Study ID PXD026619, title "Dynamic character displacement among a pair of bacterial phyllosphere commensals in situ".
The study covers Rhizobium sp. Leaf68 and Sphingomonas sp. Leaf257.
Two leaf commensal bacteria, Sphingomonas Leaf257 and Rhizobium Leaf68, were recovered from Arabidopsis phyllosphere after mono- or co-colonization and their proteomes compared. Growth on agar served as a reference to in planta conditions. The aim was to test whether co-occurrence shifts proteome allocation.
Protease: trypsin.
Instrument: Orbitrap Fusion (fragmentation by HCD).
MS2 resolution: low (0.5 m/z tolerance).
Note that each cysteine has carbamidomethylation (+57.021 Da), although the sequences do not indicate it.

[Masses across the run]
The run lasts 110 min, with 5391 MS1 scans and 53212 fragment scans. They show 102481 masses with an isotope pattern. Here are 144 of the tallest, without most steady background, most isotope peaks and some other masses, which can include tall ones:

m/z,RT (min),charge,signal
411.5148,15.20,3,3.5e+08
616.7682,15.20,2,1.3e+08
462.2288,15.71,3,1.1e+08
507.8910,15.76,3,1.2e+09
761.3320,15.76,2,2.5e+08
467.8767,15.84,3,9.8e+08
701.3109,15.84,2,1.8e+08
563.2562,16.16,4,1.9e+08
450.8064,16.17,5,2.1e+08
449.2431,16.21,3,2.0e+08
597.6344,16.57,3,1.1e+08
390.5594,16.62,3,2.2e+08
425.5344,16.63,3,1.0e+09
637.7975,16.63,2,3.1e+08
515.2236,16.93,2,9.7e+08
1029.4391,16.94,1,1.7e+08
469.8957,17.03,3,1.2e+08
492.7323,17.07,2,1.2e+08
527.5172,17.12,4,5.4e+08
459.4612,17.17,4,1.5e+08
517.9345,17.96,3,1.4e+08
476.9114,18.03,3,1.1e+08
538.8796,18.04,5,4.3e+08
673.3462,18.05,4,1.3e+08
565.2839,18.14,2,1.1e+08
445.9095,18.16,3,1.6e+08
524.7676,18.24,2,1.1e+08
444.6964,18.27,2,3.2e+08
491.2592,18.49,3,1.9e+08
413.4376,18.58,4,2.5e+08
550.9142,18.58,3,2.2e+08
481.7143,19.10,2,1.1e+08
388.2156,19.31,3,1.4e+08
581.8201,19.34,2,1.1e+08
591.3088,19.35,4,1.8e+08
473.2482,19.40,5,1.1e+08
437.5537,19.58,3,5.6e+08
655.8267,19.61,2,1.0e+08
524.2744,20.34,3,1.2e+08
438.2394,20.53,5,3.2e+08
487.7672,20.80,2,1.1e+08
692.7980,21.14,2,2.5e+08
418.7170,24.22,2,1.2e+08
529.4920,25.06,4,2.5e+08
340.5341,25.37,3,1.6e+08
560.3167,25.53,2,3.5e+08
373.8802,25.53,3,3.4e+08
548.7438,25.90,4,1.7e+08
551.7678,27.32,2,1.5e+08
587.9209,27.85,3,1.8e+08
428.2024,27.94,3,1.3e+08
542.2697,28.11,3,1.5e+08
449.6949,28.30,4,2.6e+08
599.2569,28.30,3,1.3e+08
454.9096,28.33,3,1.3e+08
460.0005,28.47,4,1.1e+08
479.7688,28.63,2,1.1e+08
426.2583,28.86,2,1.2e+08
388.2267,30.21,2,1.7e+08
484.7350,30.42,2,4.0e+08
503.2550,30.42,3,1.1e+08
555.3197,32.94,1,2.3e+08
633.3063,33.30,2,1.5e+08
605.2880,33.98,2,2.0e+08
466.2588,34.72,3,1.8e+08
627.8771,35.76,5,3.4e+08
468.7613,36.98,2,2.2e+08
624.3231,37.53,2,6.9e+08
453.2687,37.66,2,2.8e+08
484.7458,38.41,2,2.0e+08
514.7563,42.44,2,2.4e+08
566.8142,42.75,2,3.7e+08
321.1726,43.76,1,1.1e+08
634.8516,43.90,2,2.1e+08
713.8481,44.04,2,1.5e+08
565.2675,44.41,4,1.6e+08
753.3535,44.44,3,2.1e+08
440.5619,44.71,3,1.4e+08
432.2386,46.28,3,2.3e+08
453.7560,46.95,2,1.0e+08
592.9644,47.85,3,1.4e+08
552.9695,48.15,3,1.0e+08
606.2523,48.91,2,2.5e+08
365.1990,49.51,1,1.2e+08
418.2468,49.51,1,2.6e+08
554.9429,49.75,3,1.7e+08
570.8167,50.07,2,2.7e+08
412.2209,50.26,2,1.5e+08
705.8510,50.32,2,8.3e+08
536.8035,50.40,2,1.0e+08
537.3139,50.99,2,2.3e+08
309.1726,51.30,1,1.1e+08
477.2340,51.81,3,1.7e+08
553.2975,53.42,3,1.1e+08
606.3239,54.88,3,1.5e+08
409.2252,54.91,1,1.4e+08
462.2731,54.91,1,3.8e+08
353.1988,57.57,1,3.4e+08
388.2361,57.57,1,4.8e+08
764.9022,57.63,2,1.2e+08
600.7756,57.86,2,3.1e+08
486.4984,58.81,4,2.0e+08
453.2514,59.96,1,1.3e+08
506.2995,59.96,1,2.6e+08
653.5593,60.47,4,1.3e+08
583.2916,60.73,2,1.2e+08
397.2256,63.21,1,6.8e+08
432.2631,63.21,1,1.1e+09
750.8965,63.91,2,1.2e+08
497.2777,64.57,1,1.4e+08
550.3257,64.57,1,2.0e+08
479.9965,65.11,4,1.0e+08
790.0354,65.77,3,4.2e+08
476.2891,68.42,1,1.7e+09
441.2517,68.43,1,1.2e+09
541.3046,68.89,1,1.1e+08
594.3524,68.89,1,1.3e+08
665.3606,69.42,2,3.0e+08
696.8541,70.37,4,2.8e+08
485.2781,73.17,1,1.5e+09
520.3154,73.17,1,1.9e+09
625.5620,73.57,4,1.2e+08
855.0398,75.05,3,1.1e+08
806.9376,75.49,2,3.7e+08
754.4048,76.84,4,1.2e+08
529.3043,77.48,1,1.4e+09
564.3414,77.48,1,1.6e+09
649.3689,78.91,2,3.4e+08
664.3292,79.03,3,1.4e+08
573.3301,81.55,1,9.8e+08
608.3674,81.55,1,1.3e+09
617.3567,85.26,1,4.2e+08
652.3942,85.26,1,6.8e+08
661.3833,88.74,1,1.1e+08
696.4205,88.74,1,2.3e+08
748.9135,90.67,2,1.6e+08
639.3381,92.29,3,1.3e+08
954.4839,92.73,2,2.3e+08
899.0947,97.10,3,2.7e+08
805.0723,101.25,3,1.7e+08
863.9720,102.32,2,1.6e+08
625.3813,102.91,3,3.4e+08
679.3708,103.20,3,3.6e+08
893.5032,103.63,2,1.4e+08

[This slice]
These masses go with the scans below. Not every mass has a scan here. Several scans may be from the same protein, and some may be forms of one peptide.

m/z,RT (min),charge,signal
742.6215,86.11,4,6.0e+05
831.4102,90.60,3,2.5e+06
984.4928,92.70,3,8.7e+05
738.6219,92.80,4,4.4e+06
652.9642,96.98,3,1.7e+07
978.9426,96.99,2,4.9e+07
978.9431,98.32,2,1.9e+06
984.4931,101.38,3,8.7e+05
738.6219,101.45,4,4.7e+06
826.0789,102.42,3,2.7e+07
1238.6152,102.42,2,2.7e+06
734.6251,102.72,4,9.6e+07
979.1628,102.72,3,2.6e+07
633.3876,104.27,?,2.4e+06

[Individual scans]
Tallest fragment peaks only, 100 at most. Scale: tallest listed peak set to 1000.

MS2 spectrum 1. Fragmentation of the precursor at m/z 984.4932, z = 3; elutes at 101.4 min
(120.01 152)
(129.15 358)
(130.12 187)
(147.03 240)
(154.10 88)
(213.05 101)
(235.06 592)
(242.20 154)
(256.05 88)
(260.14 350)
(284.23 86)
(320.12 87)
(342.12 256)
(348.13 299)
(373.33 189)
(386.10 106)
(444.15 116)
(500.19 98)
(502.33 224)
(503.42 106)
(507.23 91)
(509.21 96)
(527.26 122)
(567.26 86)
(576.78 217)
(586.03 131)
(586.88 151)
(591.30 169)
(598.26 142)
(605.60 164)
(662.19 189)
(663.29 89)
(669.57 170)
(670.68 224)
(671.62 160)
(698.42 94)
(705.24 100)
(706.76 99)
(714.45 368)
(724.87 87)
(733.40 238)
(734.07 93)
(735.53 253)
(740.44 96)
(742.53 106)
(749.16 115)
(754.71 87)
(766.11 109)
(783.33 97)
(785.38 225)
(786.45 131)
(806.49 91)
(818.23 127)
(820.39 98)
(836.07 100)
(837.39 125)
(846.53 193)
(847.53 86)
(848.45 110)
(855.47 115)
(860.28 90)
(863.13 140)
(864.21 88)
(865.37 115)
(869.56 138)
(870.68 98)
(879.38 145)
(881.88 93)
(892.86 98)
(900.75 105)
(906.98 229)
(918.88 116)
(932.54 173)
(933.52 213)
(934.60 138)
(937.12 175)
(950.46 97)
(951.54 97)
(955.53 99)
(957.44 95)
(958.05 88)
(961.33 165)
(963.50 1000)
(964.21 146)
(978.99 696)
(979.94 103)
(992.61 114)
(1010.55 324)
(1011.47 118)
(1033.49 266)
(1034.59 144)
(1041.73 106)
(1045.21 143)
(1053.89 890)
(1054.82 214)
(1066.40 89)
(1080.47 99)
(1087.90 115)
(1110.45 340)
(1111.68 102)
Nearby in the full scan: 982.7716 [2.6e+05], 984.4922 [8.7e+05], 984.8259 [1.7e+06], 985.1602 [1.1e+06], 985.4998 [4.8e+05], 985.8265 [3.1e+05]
Ions assigned: y(1) 147.03; y(2) 260.14; y(3) 373.33; y(4) 502.33; y(6) 714.45; y(7) 785.38; y(8) 932.54; y(9) 1033.49; y(20)++ 1053.89; y(21)++ 1110.45; b(2) 235.06; b(3) 348.13; b(5) 591.30; b(6) 662.19; b(7) 733.40; b(8) 846.53; b(9) 933.52; b(10) 1080.47; b(14)++ 735.53; b(16)++ 806.49; b(17)++ 863.13; y(1)-H2O 129.15; a(3) 320.12; Imm-F 120.01; b(6) isotope 663.29; y(7) isotope 786.45; b(8) isotope 847.53; b(9) isotope 934.60; y(9) isotope 1034.59
Possible identities:
  SM[+15.9949]LKDAALSFSGNMAALGHTFAPDEILK (confidence 99%)
From: Ferritin-like domain-containing protein (N4G62_11010, A0ABU5LRJ0, Sphingomonas sanguinis)

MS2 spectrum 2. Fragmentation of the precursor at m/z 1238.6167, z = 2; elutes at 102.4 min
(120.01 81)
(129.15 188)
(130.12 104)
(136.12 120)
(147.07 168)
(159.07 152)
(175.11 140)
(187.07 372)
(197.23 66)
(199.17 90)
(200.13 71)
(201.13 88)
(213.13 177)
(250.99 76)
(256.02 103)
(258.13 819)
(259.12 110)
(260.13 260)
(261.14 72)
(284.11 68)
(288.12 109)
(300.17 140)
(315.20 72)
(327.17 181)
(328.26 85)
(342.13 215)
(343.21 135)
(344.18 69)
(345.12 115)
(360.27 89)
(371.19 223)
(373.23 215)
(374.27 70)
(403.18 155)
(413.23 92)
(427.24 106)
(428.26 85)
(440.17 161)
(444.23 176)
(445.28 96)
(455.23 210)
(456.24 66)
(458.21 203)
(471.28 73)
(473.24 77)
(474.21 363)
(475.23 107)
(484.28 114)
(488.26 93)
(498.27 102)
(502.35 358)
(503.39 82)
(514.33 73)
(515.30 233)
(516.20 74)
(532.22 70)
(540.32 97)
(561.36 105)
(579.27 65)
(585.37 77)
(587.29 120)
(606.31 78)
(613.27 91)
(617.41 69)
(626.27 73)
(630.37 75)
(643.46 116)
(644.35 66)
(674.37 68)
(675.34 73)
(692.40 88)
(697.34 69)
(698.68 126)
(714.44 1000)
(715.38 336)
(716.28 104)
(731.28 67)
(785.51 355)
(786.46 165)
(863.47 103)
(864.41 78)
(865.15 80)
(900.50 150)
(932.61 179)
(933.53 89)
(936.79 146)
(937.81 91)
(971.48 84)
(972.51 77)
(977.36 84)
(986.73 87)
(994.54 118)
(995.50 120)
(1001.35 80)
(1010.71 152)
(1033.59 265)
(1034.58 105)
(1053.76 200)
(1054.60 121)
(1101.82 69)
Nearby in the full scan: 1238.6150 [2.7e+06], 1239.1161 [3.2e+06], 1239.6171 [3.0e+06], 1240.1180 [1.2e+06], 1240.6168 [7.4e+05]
Compared with scan 1, this peptide measures about 475.24 Da lighter. The peaks in common include scan 1's y(2), y(3), y(4), y(6), y(7), y(8), y(9) and y(20)++. Shifted by that mass: scan 1's b(6) to 187.07 (b(2) here), b(7) to 258.13 (b(3) here), b(8) to 371.19 (b(4) here), b(9) to 458.21 (b(5) here).
Ions assigned: y(1) 147.07; y(2) 260.13; y(3) 373.23; y(4) 502.35; y(5) 617.41; y(6) 714.44; y(7) 785.51; y(8) 932.61; y(9) 1033.59; y(20)++ 1053.76; b(2) 187.07; b(3) 258.13; b(4) 371.19; b(5) 458.21; b(7) 692.40; b(9) 863.47; b(10) 994.54; y(1)-H2O 129.15; y(4)-H2O 484.28; b(5)-H2O 440.17; b(6)-H2O 587.29; b(7)-H2O 674.37; b(7)-NH3 675.34; b(8)-H2O 731.28; b(10)-NH3 977.36; a(2) 159.07; Imm-F 120.01; y(3) isotope 374.27; y(4) isotope 503.39; y(6) isotope 715.38; y(7) isotope 786.46; y(8) isotope 933.53; y(9) isotope 1034.58
Possible identities:
  DAALSFSGNMAALGHTFAPDEILK (confidence 99%)
From: Ferritin-like domain-containing protein (N4G62_11010, A0ABU5LRJ0, Sphingomonas sanguinis)

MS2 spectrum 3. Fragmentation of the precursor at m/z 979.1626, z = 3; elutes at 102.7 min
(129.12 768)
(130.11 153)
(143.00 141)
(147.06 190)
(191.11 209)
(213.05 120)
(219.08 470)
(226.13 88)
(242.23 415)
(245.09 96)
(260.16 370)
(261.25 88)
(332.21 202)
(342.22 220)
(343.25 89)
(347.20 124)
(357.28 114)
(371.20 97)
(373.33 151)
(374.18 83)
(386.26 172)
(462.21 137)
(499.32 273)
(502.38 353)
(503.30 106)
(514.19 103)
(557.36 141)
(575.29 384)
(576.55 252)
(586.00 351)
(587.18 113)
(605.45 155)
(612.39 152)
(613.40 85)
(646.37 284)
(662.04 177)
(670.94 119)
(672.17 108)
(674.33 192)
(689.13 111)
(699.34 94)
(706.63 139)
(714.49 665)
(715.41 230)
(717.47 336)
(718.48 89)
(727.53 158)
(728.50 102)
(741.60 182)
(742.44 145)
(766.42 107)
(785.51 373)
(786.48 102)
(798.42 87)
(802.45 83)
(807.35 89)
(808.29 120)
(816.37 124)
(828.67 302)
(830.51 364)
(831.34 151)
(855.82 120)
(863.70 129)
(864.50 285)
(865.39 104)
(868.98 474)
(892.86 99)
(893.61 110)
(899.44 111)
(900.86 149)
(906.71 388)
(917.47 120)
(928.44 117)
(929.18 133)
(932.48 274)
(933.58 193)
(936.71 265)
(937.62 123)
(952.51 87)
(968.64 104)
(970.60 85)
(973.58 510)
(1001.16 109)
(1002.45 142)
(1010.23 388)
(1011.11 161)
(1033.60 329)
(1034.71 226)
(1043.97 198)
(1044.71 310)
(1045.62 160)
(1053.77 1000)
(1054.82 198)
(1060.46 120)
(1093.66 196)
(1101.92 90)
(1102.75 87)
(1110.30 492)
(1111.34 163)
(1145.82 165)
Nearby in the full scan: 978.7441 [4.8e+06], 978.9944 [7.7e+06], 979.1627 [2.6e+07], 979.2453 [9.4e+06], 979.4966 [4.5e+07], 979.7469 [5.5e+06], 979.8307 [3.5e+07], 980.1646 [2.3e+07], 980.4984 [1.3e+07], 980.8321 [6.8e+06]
Relative to scan 1, this peptide measures about 15.99 Da lighter. Recurring here: that scan's y(3), y(4), y(6), y(7), y(8), y(9), y(20)++ and y(21)++. Shifted by that mass: that scan's b(2) to 219.08, b(3) to 332.21, b(5) to 575.29, b(6) to 646.37, b(7) to 717.47.
Ions assigned: y(1) 147.06; y(2) 260.16; y(3) 373.33; y(4) 502.38; y(6) 714.49; y(7) 785.51; y(8) 932.48; y(9) 1033.60; y(10)++ 586.00; y(16)++ 864.50; y(18)++ 936.71; y(19)++ 1010.23; y(20)++ 1053.77; y(21)++ 1110.30; y(22)++ 1145.82; y(25)+++ 868.98; y(26)+++ 906.71; b(2) 219.08; b(3) 332.21; b(5) 575.29; b(6) 646.37; b(7) 717.47; b(8) 830.51; b(9) 917.47; b(14)++ 727.53; b(20)++ 1002.45; y(1)-H2O 129.12; y(2)-H2O 242.23; b(5)-H2O 557.36; b(7)-H2O 699.34; a(2) 191.11; a(8) 802.45; b(16)++ or y(15)-H2O++ 798.42; precursor-H2O+++ 973.58; y(4) isotope 503.30; y(6) isotope 715.41; b(7) isotope 718.48; y(7) isotope 786.48; b(8) isotope 831.34; y(8) isotope 933.58; y(9) isotope 1034.71
Possible identities:
  SMLKDAALSFSGNMAALGHTFAPDEILK (confidence 99%)
From: Ferritin-like domain-containing protein (N4G62_11010, A0ABU5LRJ0, Sphingomonas sanguinis)

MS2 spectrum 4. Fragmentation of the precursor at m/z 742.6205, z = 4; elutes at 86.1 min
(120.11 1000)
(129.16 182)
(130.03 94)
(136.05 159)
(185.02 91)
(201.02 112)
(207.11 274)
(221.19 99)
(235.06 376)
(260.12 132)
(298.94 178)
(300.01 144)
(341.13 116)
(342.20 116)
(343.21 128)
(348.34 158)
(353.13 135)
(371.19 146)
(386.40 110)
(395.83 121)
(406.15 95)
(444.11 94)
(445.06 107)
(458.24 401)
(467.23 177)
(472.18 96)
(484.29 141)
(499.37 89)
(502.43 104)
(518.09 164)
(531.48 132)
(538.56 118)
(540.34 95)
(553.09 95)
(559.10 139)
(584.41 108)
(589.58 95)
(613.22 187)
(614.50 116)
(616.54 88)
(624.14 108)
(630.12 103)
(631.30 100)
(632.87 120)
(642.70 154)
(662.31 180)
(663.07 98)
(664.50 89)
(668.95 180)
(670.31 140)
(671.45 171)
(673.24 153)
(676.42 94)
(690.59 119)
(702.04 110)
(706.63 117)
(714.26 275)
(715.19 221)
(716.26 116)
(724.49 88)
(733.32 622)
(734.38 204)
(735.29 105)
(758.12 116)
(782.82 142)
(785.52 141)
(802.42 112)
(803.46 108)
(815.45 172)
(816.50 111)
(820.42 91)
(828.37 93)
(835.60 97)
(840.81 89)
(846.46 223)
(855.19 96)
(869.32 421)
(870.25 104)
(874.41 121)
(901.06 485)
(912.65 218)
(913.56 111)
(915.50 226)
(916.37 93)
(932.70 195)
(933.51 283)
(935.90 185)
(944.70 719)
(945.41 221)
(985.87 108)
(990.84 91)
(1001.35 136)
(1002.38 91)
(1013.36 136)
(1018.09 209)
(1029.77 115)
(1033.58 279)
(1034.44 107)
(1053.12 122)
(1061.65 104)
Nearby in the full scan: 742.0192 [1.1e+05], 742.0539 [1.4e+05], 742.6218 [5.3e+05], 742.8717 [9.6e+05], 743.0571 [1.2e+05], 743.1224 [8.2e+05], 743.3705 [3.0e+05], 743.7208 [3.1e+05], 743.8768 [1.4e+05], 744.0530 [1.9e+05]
Against scan 1, this peptide measures about 16.00 Da heavier. The peaks in common include scan 1's b(6), b(7), b(8), b(9), y(2), y(4), y(7) and y(9). Shifted by that mass, divided by the ion's charge: that scan's y(20)++ to 1061.65.
Ions assigned: y(2) 260.12; y(4) 502.43; y(7) 785.52; y(9) 1033.58; y(15)++ 815.45; y(17)++ 901.06; y(18)++ 944.70; y(19)++ 1018.09; y(20)++ 1061.65; b(2) 235.06; b(6) 662.31; b(7) 733.32; b(8) 846.46; b(9) 933.51; b(11)++ 584.41; y(4)-H2O 484.29; b(4)-H2O 458.24; a(2) 207.11; b(9)-H2O or y(8)-NH3 915.50; Imm-F 120.11; b(7) isotope 734.38; y(9) isotope 1034.44
Possible identities:
  SM[+15.9949]LKDAALSFSGNM[+15.9949]AALGHTFAPDEILK (confidence 99%)
From: Ferritin-like domain-containing protein (N4G62_11010, A0ABU5LRJ0, Sphingomonas sanguinis)

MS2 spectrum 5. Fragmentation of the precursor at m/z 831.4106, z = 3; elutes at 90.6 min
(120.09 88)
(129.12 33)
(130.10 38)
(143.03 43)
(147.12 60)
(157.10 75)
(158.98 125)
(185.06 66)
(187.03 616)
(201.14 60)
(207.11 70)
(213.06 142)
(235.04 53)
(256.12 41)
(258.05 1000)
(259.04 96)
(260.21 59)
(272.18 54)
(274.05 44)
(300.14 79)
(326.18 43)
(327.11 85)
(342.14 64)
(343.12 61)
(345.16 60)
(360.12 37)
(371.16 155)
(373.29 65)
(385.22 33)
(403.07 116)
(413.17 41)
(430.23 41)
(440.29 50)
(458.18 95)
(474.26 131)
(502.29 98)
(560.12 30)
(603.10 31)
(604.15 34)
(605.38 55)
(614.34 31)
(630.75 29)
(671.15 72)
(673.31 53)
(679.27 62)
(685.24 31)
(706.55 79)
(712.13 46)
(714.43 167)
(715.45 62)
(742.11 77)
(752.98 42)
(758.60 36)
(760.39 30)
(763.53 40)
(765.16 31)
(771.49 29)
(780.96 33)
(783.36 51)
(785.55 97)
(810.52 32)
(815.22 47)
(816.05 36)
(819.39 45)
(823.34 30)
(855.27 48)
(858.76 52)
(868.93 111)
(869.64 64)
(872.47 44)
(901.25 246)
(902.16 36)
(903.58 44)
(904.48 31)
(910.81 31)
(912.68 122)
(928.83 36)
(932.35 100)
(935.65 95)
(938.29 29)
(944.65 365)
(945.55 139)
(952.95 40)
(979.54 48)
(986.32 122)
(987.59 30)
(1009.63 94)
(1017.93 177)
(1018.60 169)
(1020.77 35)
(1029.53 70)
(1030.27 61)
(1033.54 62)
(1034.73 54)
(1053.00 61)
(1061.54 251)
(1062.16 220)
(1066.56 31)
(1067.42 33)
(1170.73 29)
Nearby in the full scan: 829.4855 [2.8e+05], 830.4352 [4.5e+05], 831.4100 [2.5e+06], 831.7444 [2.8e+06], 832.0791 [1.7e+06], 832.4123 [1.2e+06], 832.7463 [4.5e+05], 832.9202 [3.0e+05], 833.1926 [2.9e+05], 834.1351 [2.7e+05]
Compared with scan 2, this peptide measures about 15.99 Da heavier. The peaks in common include that scan's b(5), y(1), y(3), y(4), y(6), y(7), y(8) and y(9). Shifted by that mass, divided by the ion's charge: that scan's y(20)++ to 1061.54.
Ions assigned: y(1) 147.12; y(3) 373.29; y(4) 502.29; y(6) 714.43; y(7) 785.55; y(8) 932.35; y(9) 1033.54; y(16)++ 872.47; y(17)++ 901.25; y(18)++ 944.65; y(19)++ 1017.93; y(20)++ 1061.54; b(2) 187.03; b(3) 258.05; b(4) 371.16; b(5) 458.18; b(16)++ 780.96; y(18)-H2O++ 935.65; a(2) 158.98; Imm-F 120.09; y(6) isotope 715.45
Possible identities:
  DAALSFSGNM[+15.9949]AALGHTFAPDEILK (confidence 99%)
From: Ferritin-like domain-containing protein (N4G62_11010, A0ABU5LRJ0, Sphingomonas sanguinis)

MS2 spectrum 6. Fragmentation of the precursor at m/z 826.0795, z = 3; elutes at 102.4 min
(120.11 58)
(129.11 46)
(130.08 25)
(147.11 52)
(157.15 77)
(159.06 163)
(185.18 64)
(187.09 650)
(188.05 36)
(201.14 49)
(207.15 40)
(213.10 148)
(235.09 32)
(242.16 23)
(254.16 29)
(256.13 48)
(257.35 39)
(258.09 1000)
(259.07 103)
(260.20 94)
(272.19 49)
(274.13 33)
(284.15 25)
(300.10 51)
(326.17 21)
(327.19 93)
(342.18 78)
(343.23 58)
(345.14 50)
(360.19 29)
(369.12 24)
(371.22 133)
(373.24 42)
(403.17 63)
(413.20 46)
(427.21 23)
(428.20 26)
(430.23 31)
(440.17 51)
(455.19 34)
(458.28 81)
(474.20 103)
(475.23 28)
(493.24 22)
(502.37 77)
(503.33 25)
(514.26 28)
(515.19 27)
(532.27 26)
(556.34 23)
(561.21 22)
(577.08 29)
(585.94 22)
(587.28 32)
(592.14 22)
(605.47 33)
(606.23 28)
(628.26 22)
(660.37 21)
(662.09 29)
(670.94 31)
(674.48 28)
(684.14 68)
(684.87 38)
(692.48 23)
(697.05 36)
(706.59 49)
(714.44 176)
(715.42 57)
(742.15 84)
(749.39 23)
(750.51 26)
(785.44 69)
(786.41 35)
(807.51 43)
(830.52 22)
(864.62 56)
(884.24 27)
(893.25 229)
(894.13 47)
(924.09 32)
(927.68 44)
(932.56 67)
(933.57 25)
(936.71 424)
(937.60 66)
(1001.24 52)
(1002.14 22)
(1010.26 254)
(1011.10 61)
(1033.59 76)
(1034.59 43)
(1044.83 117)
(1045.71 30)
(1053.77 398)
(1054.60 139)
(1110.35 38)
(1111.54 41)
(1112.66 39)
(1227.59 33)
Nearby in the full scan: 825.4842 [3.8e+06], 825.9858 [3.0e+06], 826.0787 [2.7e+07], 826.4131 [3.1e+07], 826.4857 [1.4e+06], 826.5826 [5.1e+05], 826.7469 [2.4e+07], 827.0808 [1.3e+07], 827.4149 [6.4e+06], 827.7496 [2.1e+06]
Same neutral mass as scan 2, in a different charge state and at about the same time. Recurring here: scan 2's y(2), y(3), y(4), y(6), y(7), y(8), y(9) and y(20)++.
Ions assigned: y(1) 147.11; y(2) 260.20; y(3) 373.24; y(4) 502.37; y(6) 714.44; y(7) 785.44; y(8) 932.56; y(9) 1033.59; y(11) 1227.59; y(12)++ 670.94; y(14)++ 742.15; y(15)++ 807.51; y(16)++ 864.62; y(17)++ 893.25; y(18)++ 936.71; y(19)++ 1010.26; y(20)++ 1053.77; b(2) 187.09; b(3) 258.09; b(4) 371.22; b(5) 458.28; b(8) 749.39; y(1)-H2O 129.11; y(20)-H2O++ 1044.83; b(6)-H2O 587.28; a(2) 159.06; Imm-F 120.11; y(4) isotope 503.33; y(6) isotope 715.42; y(7) isotope 786.41; y(8) isotope 933.57; y(9) isotope 1034.59
Possible identities:
  DAALSFSGNMAALGHTFAPDEILK (confidence 99%)
From: Ferritin-like domain-containing protein (N4G62_11010, A0ABU5LRJ0, Sphingomonas sanguinis)

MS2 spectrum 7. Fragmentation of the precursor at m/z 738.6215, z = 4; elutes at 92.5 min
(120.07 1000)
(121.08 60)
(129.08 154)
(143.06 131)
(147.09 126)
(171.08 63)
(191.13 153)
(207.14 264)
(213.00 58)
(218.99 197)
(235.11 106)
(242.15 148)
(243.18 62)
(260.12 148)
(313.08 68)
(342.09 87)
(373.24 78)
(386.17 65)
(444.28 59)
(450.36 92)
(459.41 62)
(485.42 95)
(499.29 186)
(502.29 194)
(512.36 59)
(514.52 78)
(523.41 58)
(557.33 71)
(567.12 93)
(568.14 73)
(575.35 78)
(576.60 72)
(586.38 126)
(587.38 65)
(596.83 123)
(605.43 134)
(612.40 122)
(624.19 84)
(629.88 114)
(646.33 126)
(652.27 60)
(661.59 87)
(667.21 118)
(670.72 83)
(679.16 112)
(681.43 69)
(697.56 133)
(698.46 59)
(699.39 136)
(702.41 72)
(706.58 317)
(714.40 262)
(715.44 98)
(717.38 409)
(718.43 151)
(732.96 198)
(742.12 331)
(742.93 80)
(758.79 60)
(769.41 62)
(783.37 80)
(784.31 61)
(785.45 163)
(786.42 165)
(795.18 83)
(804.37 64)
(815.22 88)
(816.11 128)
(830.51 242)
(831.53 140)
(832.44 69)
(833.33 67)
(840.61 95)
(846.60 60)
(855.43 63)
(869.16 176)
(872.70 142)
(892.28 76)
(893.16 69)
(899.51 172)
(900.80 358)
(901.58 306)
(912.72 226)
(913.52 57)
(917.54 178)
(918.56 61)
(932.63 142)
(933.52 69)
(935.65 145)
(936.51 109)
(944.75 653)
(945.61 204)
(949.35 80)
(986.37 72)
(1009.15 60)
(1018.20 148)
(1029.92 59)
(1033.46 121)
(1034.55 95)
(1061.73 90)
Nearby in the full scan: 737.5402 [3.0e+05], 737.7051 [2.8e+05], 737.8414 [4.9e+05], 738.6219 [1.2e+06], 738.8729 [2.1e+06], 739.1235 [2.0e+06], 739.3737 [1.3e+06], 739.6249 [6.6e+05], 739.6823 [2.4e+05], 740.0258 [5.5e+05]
Same neutral mass as scan 1, at another charge, but 9 min earlier. A modification may sit on another residue here, which would move the fragments between the two sites. Shared peaks include scan 1's y(1), y(2), y(3), y(4), y(6), y(7), y(8) and y(9).
Ions assigned: y(1) 147.09; y(2) 260.12; y(3) 373.24; y(4) 502.29; y(6) 714.40; y(7) 785.45; y(8) 932.63; y(9) 1033.46; y(13)++ 706.58; y(14)++ 742.12; y(16)++ 872.70; y(17)++ 900.80; y(18)++ 944.75; y(19)++ 1018.20; y(20)++ 1061.73; b(5) 575.35; b(6) 646.33; b(7) 717.38; b(8) 830.51; b(9) 917.54; b(9)++ 459.41; y(1)-H2O 129.08; y(2)-H2O 242.15; b(5)-H2O 557.33; b(7)-H2O 699.39; b(9)-H2O 899.51; a(2) 191.13; Imm-F 120.07; y(6) isotope 715.44; b(7) isotope 718.43; b(8) isotope 831.53; b(9) isotope 918.56; y(8) isotope 933.52; y(9) isotope 1034.55
Possible identities:
  SMLKDAALSFSGNM[+15.9949]AALGHTFAPDEILK (confidence 99%)
From: Ferritin-like domain-containing protein (N4G62_11010, A0ABU5LRJ0, Sphingomonas sanguinis)

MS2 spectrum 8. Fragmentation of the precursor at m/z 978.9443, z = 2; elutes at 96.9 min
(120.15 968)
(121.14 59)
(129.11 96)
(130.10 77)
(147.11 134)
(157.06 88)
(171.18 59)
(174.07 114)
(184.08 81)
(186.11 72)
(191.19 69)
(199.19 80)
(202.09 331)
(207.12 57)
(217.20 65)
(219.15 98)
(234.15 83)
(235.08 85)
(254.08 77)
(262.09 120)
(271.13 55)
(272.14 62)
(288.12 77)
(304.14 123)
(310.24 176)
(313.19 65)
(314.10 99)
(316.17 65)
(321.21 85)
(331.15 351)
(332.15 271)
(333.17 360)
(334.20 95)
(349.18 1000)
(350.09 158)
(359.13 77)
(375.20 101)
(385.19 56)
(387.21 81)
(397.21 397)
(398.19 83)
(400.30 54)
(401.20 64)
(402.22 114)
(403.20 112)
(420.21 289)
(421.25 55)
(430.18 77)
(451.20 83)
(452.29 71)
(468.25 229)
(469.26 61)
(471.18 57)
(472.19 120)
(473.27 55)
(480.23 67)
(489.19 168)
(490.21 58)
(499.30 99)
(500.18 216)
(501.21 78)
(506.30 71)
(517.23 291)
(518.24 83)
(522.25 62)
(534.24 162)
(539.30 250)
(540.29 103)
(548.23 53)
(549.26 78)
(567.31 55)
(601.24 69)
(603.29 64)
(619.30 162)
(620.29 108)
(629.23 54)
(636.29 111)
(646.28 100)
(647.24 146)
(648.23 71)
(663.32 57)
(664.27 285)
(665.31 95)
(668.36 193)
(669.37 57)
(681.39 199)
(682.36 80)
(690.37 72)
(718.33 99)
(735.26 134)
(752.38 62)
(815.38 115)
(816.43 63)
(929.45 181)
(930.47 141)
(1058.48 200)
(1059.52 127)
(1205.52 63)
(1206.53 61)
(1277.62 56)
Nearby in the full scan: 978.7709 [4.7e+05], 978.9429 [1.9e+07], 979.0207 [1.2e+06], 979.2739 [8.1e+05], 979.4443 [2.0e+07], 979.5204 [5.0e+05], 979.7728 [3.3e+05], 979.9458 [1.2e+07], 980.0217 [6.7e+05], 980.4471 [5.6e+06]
Ions assigned: y(1) 147.11; y(2) 310.24; y(3) 397.21; y(4) 468.25; y(5) 539.30; y(6) 668.36; y(7) 815.38; y(8) 929.45; y(9) 1058.48; y(10) 1205.52; y(10)++ 603.29; b(2) 202.09; b(3) 349.18; b(4) 420.21; b(5) 534.24; b(6) 681.39; b(7) 752.38; y(1)-H2O 129.11; y(4)-NH3 451.20; y(5)-NH3 522.25; b(2)-H2O 184.08; b(3)-H2O 331.15; b(4)-H2O 402.22; b(5)-NH3 517.23; b(6)-H2O 663.32; b(6)-NH3 664.27; b(7)-NH3 735.26; a(2) 174.07; a(3) 321.21; a(5) 506.30; Imm-F 120.15; b(3) isotope 350.09; y(3) isotope 398.19; b(4) isotope 421.25; y(4) isotope 469.26; b(5)-NH3 isotope 518.24; y(5) isotope 540.29; b(6)-NH3 isotope 665.31; y(6) isotope 669.37; b(6) isotope 682.36; y(7) isotope 816.43; y(9) isotope 1059.52
Possible identities:
  NSFANFAFENFEAASYK (confidence 99%)
From: Ferritin-like domain-containing protein (N4G62_11010, A0ABU5LRJ0, Sphingomonas sanguinis)

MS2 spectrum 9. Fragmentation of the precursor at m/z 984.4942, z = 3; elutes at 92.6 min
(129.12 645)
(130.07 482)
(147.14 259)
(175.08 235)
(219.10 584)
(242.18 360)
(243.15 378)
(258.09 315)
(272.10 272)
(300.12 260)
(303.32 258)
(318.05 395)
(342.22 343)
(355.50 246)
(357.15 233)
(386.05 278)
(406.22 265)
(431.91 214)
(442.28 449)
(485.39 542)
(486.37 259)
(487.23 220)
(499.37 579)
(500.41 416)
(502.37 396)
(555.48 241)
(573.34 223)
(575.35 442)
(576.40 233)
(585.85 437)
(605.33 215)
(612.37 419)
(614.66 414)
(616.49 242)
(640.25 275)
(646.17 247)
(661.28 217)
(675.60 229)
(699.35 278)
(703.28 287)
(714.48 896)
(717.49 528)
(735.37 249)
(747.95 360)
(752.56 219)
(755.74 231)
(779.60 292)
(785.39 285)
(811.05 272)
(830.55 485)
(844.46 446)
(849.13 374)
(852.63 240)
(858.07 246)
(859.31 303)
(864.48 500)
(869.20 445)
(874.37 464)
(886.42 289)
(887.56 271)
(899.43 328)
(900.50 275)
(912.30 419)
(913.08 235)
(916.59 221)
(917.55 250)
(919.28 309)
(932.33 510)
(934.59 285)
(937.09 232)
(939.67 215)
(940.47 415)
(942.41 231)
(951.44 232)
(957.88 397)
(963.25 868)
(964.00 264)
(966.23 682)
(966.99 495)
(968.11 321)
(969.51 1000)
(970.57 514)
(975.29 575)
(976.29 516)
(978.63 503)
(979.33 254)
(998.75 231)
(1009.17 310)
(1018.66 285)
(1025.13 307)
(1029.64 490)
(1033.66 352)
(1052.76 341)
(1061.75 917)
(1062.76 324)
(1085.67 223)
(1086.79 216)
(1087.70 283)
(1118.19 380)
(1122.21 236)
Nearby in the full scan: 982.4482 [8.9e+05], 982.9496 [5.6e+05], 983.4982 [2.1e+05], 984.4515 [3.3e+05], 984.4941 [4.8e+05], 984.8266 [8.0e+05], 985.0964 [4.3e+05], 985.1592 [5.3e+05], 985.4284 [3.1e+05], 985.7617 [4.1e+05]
Same precursor as scan 1, but 9 min earlier. A modification may sit on another residue here, which would move the fragments between the two sites. Recurring here: that scan's b(14)++, y(1), y(4), y(6), y(7) and y(9).
Ions assigned: y(1) 147.14; y(4) 502.37; y(6) 714.48; y(7) 785.39; y(9) 1033.66; y(20)++ 1061.75; y(21)++ 1118.19; b(2) 219.10; b(5) 575.35; b(7) 717.49; b(8) 830.55; b(9) 917.55; b(14)++ 735.37; y(1)-H2O 129.12; b(4)-H2O 442.28; precursor-H2O+++ 978.63
Possible identities:
  SMLKDAALSFSGNM[+15.9949]AALGHTFAPDEILK (confidence 99%)
From: Ferritin-like domain-containing protein (N4G62_11010, A0ABU5LRJ0, Sphingomonas sanguinis)

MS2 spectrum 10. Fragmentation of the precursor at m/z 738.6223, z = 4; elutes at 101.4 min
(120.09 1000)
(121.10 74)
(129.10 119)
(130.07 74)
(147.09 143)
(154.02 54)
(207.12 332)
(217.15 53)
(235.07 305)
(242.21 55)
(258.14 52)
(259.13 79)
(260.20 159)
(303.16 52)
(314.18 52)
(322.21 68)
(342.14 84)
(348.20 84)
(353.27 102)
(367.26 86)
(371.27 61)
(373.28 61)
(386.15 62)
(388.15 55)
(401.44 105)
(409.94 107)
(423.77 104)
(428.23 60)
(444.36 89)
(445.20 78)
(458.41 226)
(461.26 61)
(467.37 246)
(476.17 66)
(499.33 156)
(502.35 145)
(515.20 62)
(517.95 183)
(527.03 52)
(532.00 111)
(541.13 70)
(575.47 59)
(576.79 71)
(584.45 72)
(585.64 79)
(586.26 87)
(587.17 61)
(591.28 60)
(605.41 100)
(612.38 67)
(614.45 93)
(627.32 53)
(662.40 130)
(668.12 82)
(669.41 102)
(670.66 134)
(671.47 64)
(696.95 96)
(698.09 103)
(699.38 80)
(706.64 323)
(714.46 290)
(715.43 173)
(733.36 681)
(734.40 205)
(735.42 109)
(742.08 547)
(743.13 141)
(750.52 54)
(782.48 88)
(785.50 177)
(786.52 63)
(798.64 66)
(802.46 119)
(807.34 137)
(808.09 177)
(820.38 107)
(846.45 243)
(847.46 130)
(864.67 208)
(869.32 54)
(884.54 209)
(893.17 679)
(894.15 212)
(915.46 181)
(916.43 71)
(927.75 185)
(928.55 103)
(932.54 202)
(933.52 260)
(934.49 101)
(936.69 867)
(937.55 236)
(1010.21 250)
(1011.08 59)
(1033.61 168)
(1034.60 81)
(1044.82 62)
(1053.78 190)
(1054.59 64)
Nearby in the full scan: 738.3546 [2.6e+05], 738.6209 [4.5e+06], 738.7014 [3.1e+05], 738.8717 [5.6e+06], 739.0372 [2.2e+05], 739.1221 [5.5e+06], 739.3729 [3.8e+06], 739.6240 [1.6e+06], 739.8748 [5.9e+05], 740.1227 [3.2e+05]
The same neutral mass as scan 9, in a different charge state, but 9 min later. A modification may sit on another residue here, which would move the fragments between the two sites. Recurring here: that scan's y(1), y(4), y(6), y(7) and y(9).
Ions assigned: y(1) 147.09; y(2) 260.20; y(3) 373.28; y(4) 502.35; y(6) 714.46; y(7) 785.50; y(8) 932.54; y(9) 1033.61; y(11)++ 614.45; y(13)++ 706.64; y(14)++ 742.08; y(15)++ 807.34; y(16)++ 864.67; y(17)++ 893.17; y(18)++ 936.69; y(19)++ 1010.21; y(20)++ 1053.78; b(2) 235.07; b(3) 348.20; b(4) 476.17; b(5) 591.28; b(6) 662.40; b(7) 733.36; b(7)++ 367.26; b(8) 846.45; b(8)++ 423.77; b(9) 933.52; b(11)++ 584.45; y(1)-H2O 129.10; y(2)-H2O 242.21; b(2)-H2O 217.15; a(2) 207.12; b(9)-H2O or y(8)-NH3 915.46; Imm-F 120.09; y(6) isotope 715.43; b(7) isotope 734.40; y(7) isotope 786.52; b(8) isotope 847.46; b(9) isotope 934.49; y(9) isotope 1034.60
Possible identities:
  SM[+15.9949]LKDAALSFSGNMAALGHTFAPDEILK (confidence 99%)
From: Ferritin-like domain-containing protein (N4G62_11010, A0ABU5LRJ0, Sphingomonas sanguinis)

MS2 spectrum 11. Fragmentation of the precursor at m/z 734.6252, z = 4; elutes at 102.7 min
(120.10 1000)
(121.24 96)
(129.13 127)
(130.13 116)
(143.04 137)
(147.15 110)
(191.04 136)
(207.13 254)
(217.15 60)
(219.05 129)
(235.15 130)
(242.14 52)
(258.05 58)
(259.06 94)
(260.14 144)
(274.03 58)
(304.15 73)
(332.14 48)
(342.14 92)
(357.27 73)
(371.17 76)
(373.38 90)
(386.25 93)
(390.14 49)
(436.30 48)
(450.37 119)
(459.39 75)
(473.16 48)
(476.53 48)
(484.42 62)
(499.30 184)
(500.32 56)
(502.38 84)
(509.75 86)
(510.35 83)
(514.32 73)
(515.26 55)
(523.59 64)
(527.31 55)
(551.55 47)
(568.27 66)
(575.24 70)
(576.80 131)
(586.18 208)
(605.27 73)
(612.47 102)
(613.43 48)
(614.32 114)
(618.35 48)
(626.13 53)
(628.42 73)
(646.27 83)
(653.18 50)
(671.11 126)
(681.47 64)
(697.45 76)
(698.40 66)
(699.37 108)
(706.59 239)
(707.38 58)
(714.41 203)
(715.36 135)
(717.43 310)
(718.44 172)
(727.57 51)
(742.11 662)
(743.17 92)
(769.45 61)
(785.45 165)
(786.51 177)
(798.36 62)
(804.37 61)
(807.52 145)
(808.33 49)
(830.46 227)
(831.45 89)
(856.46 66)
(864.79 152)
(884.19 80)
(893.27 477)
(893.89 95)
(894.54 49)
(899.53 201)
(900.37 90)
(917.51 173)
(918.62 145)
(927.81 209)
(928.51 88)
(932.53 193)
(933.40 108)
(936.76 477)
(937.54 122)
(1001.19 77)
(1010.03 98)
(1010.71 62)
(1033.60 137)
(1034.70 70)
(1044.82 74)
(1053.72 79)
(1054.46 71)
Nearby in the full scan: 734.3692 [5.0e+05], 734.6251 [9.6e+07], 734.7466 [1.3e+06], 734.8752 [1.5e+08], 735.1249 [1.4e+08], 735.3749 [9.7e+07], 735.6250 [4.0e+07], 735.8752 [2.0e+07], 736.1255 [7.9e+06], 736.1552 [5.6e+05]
The same neutral mass as scan 3, in a different charge state and at about the same time. The peaks in common include scan 3's y(6), y(7), y(8), y(9), y(16)++, y(18)++, y(19)++ and y(20)++.
Ions assigned: y(1) 147.15; y(2) 260.14; y(3) 373.38; y(4) 502.38; y(6) 714.41; y(7) 785.45; y(8) 932.53; y(9) 1033.60; y(11)++ 614.32; y(12)++ 671.11; y(13)++ 706.59; y(14)++ 742.11; y(15)++ 807.52; y(16)++ 864.79; y(17)++ 893.27; y(18)++ 936.76; y(19)++ 1010.03; y(20)++ 1053.72; b(2) 219.05; b(3) 332.14; b(5) 575.24; b(6) 646.27; b(7) 717.43; b(8) 830.46; b(9) 917.51; y(1)-H2O 129.13; y(4)-H2O 484.42; b(6)-H2O 628.42; b(7)-H2O 699.37; b(9)-H2O 899.53; a(2) 191.04; a(3) 304.15; Imm-F 120.10; b(7) isotope 718.44; b(8) isotope 831.45; b(9)-H2O isotope 900.37; y(8) isotope 933.40; y(9) isotope 1034.70
Possible identities:
  SMLKDAALSFSGNMAALGHTFAPDEILK (confidence 99%)
From: Ferritin-like domain-containing protein (N4G62_11010, A0ABU5LRJ0, Sphingomonas sanguinis)

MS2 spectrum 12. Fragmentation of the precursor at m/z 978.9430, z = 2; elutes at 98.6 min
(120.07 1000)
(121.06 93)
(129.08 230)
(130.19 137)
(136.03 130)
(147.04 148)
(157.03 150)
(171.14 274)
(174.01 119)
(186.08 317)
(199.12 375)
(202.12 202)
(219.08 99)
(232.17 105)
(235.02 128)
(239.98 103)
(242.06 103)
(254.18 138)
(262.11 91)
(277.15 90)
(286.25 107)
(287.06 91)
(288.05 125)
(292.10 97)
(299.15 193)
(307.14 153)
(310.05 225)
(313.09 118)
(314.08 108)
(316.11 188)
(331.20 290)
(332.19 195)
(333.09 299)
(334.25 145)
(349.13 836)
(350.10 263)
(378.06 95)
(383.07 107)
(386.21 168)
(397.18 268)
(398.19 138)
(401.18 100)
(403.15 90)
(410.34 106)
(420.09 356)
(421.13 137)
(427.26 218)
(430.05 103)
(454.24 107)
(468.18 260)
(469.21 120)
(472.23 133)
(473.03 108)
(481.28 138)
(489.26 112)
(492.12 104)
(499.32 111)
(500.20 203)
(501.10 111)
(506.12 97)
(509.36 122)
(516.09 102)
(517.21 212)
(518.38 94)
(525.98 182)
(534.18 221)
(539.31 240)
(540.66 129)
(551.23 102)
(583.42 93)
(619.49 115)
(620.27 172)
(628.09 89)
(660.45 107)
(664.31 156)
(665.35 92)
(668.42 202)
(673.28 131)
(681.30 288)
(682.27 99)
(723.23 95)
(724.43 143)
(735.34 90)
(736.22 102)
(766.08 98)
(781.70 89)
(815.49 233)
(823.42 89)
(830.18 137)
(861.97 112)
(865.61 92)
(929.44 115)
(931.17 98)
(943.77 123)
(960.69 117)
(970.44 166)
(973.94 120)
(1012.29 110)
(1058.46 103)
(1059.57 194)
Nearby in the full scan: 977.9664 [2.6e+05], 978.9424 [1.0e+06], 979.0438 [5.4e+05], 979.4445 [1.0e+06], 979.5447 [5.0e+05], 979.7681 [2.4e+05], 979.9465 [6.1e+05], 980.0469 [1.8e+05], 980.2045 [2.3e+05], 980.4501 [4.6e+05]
The same precursor as scan 8, but 2 min later. The peaks in common include scan 8's y(2), y(3), y(4), y(5), y(6), y(7), y(8) and y(9).
Ions assigned: y(1) 147.04; y(2) 310.05; y(3) 397.18; y(4) 468.18; y(5) 539.31; y(6) 668.42; y(7) 815.49; y(8) 929.44; y(9) 1058.46; b(2) 202.12; b(3) 349.13; b(4) 420.09; b(5) 534.18; b(6) 681.30; y(1)-H2O 129.08; y(2)-H2O 292.10; b(3)-H2O 331.20; b(4)-NH3 403.15; b(5)-NH3 517.21; b(6)-NH3 664.31; b(7)-NH3 735.34; a(2) 174.01; a(5) 506.12; Imm-F 120.07; Imm-Y 136.03; b(3) isotope 350.10; b(4) isotope 421.13; b(5)-NH3 isotope 518.38; b(6) isotope 682.27
Possible identities:
  NSFANFAFENFEAASYK (confidence 99%)
From: Ferritin-like domain-containing protein (N4G62_11010, A0ABU5LRJ0, Sphingomonas sanguinis)

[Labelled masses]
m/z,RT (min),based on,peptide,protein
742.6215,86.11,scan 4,SM[+15.9949]LKDAALSFSGNM[+15.9949]AALGHTFAPDEILK,Ferritin-like domain-containing protein (A0ABU5LRJ0)
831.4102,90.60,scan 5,DAALSFSGNM[+15.9949]AALGHTFAPDEILK,Ferritin-like domain-containing protein (A0ABU5LRJ0)
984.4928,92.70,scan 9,SMLKDAALSFSGNM[+15.9949]AALGHTFAPDEILK,Ferritin-like domain-containing protein (A0ABU5LRJ0)
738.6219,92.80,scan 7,SMLKDAALSFSGNM[+15.9949]AALGHTFAPDEILK,Ferritin-like domain-containing protein (A0ABU5LRJ0)
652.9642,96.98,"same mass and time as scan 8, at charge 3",NSFANFAFENFEAASYK,Ferritin-like domain-containing protein (A0ABU5LRJ0)
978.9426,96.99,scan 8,NSFANFAFENFEAASYK,Ferritin-like domain-containing protein (A0ABU5LRJ0)
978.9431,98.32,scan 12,NSFANFAFENFEAASYK,Ferritin-like domain-containing protein (A0ABU5LRJ0)
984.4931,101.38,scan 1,SM[+15.9949]LKDAALSFSGNMAALGHTFAPDEILK,Ferritin-like domain-containing protein (A0ABU5LRJ0)
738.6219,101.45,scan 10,SM[+15.9949]LKDAALSFSGNMAALGHTFAPDEILK,Ferritin-like domain-containing protein (A0ABU5LRJ0)
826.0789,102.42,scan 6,DAALSFSGNMAALGHTFAPDEILK,Ferritin-like domain-containing protein (A0ABU5LRJ0)
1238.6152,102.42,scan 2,DAALSFSGNMAALGHTFAPDEILK,Ferritin-like domain-containing protein (A0ABU5LRJ0)
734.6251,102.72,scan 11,SMLKDAALSFSGNMAALGHTFAPDEILK,Ferritin-like domain-containing protein (A0ABU5LRJ0)
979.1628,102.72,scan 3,SMLKDAALSFSGNMAALGHTFAPDEILK,Ferritin-like domain-containing protein (A0ABU5LRJ0)
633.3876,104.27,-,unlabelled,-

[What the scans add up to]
- Scans 1, 2, 3, 4, 5, 6, 7, 8, 9, 10, 11 and 12: 3 peptides of Ferritin-like domain-containing protein (N4G62_11010, A0ABU5LRJ0, Sphingomonas sanguinis). These scans cover residues 74-118 of its 173 residues.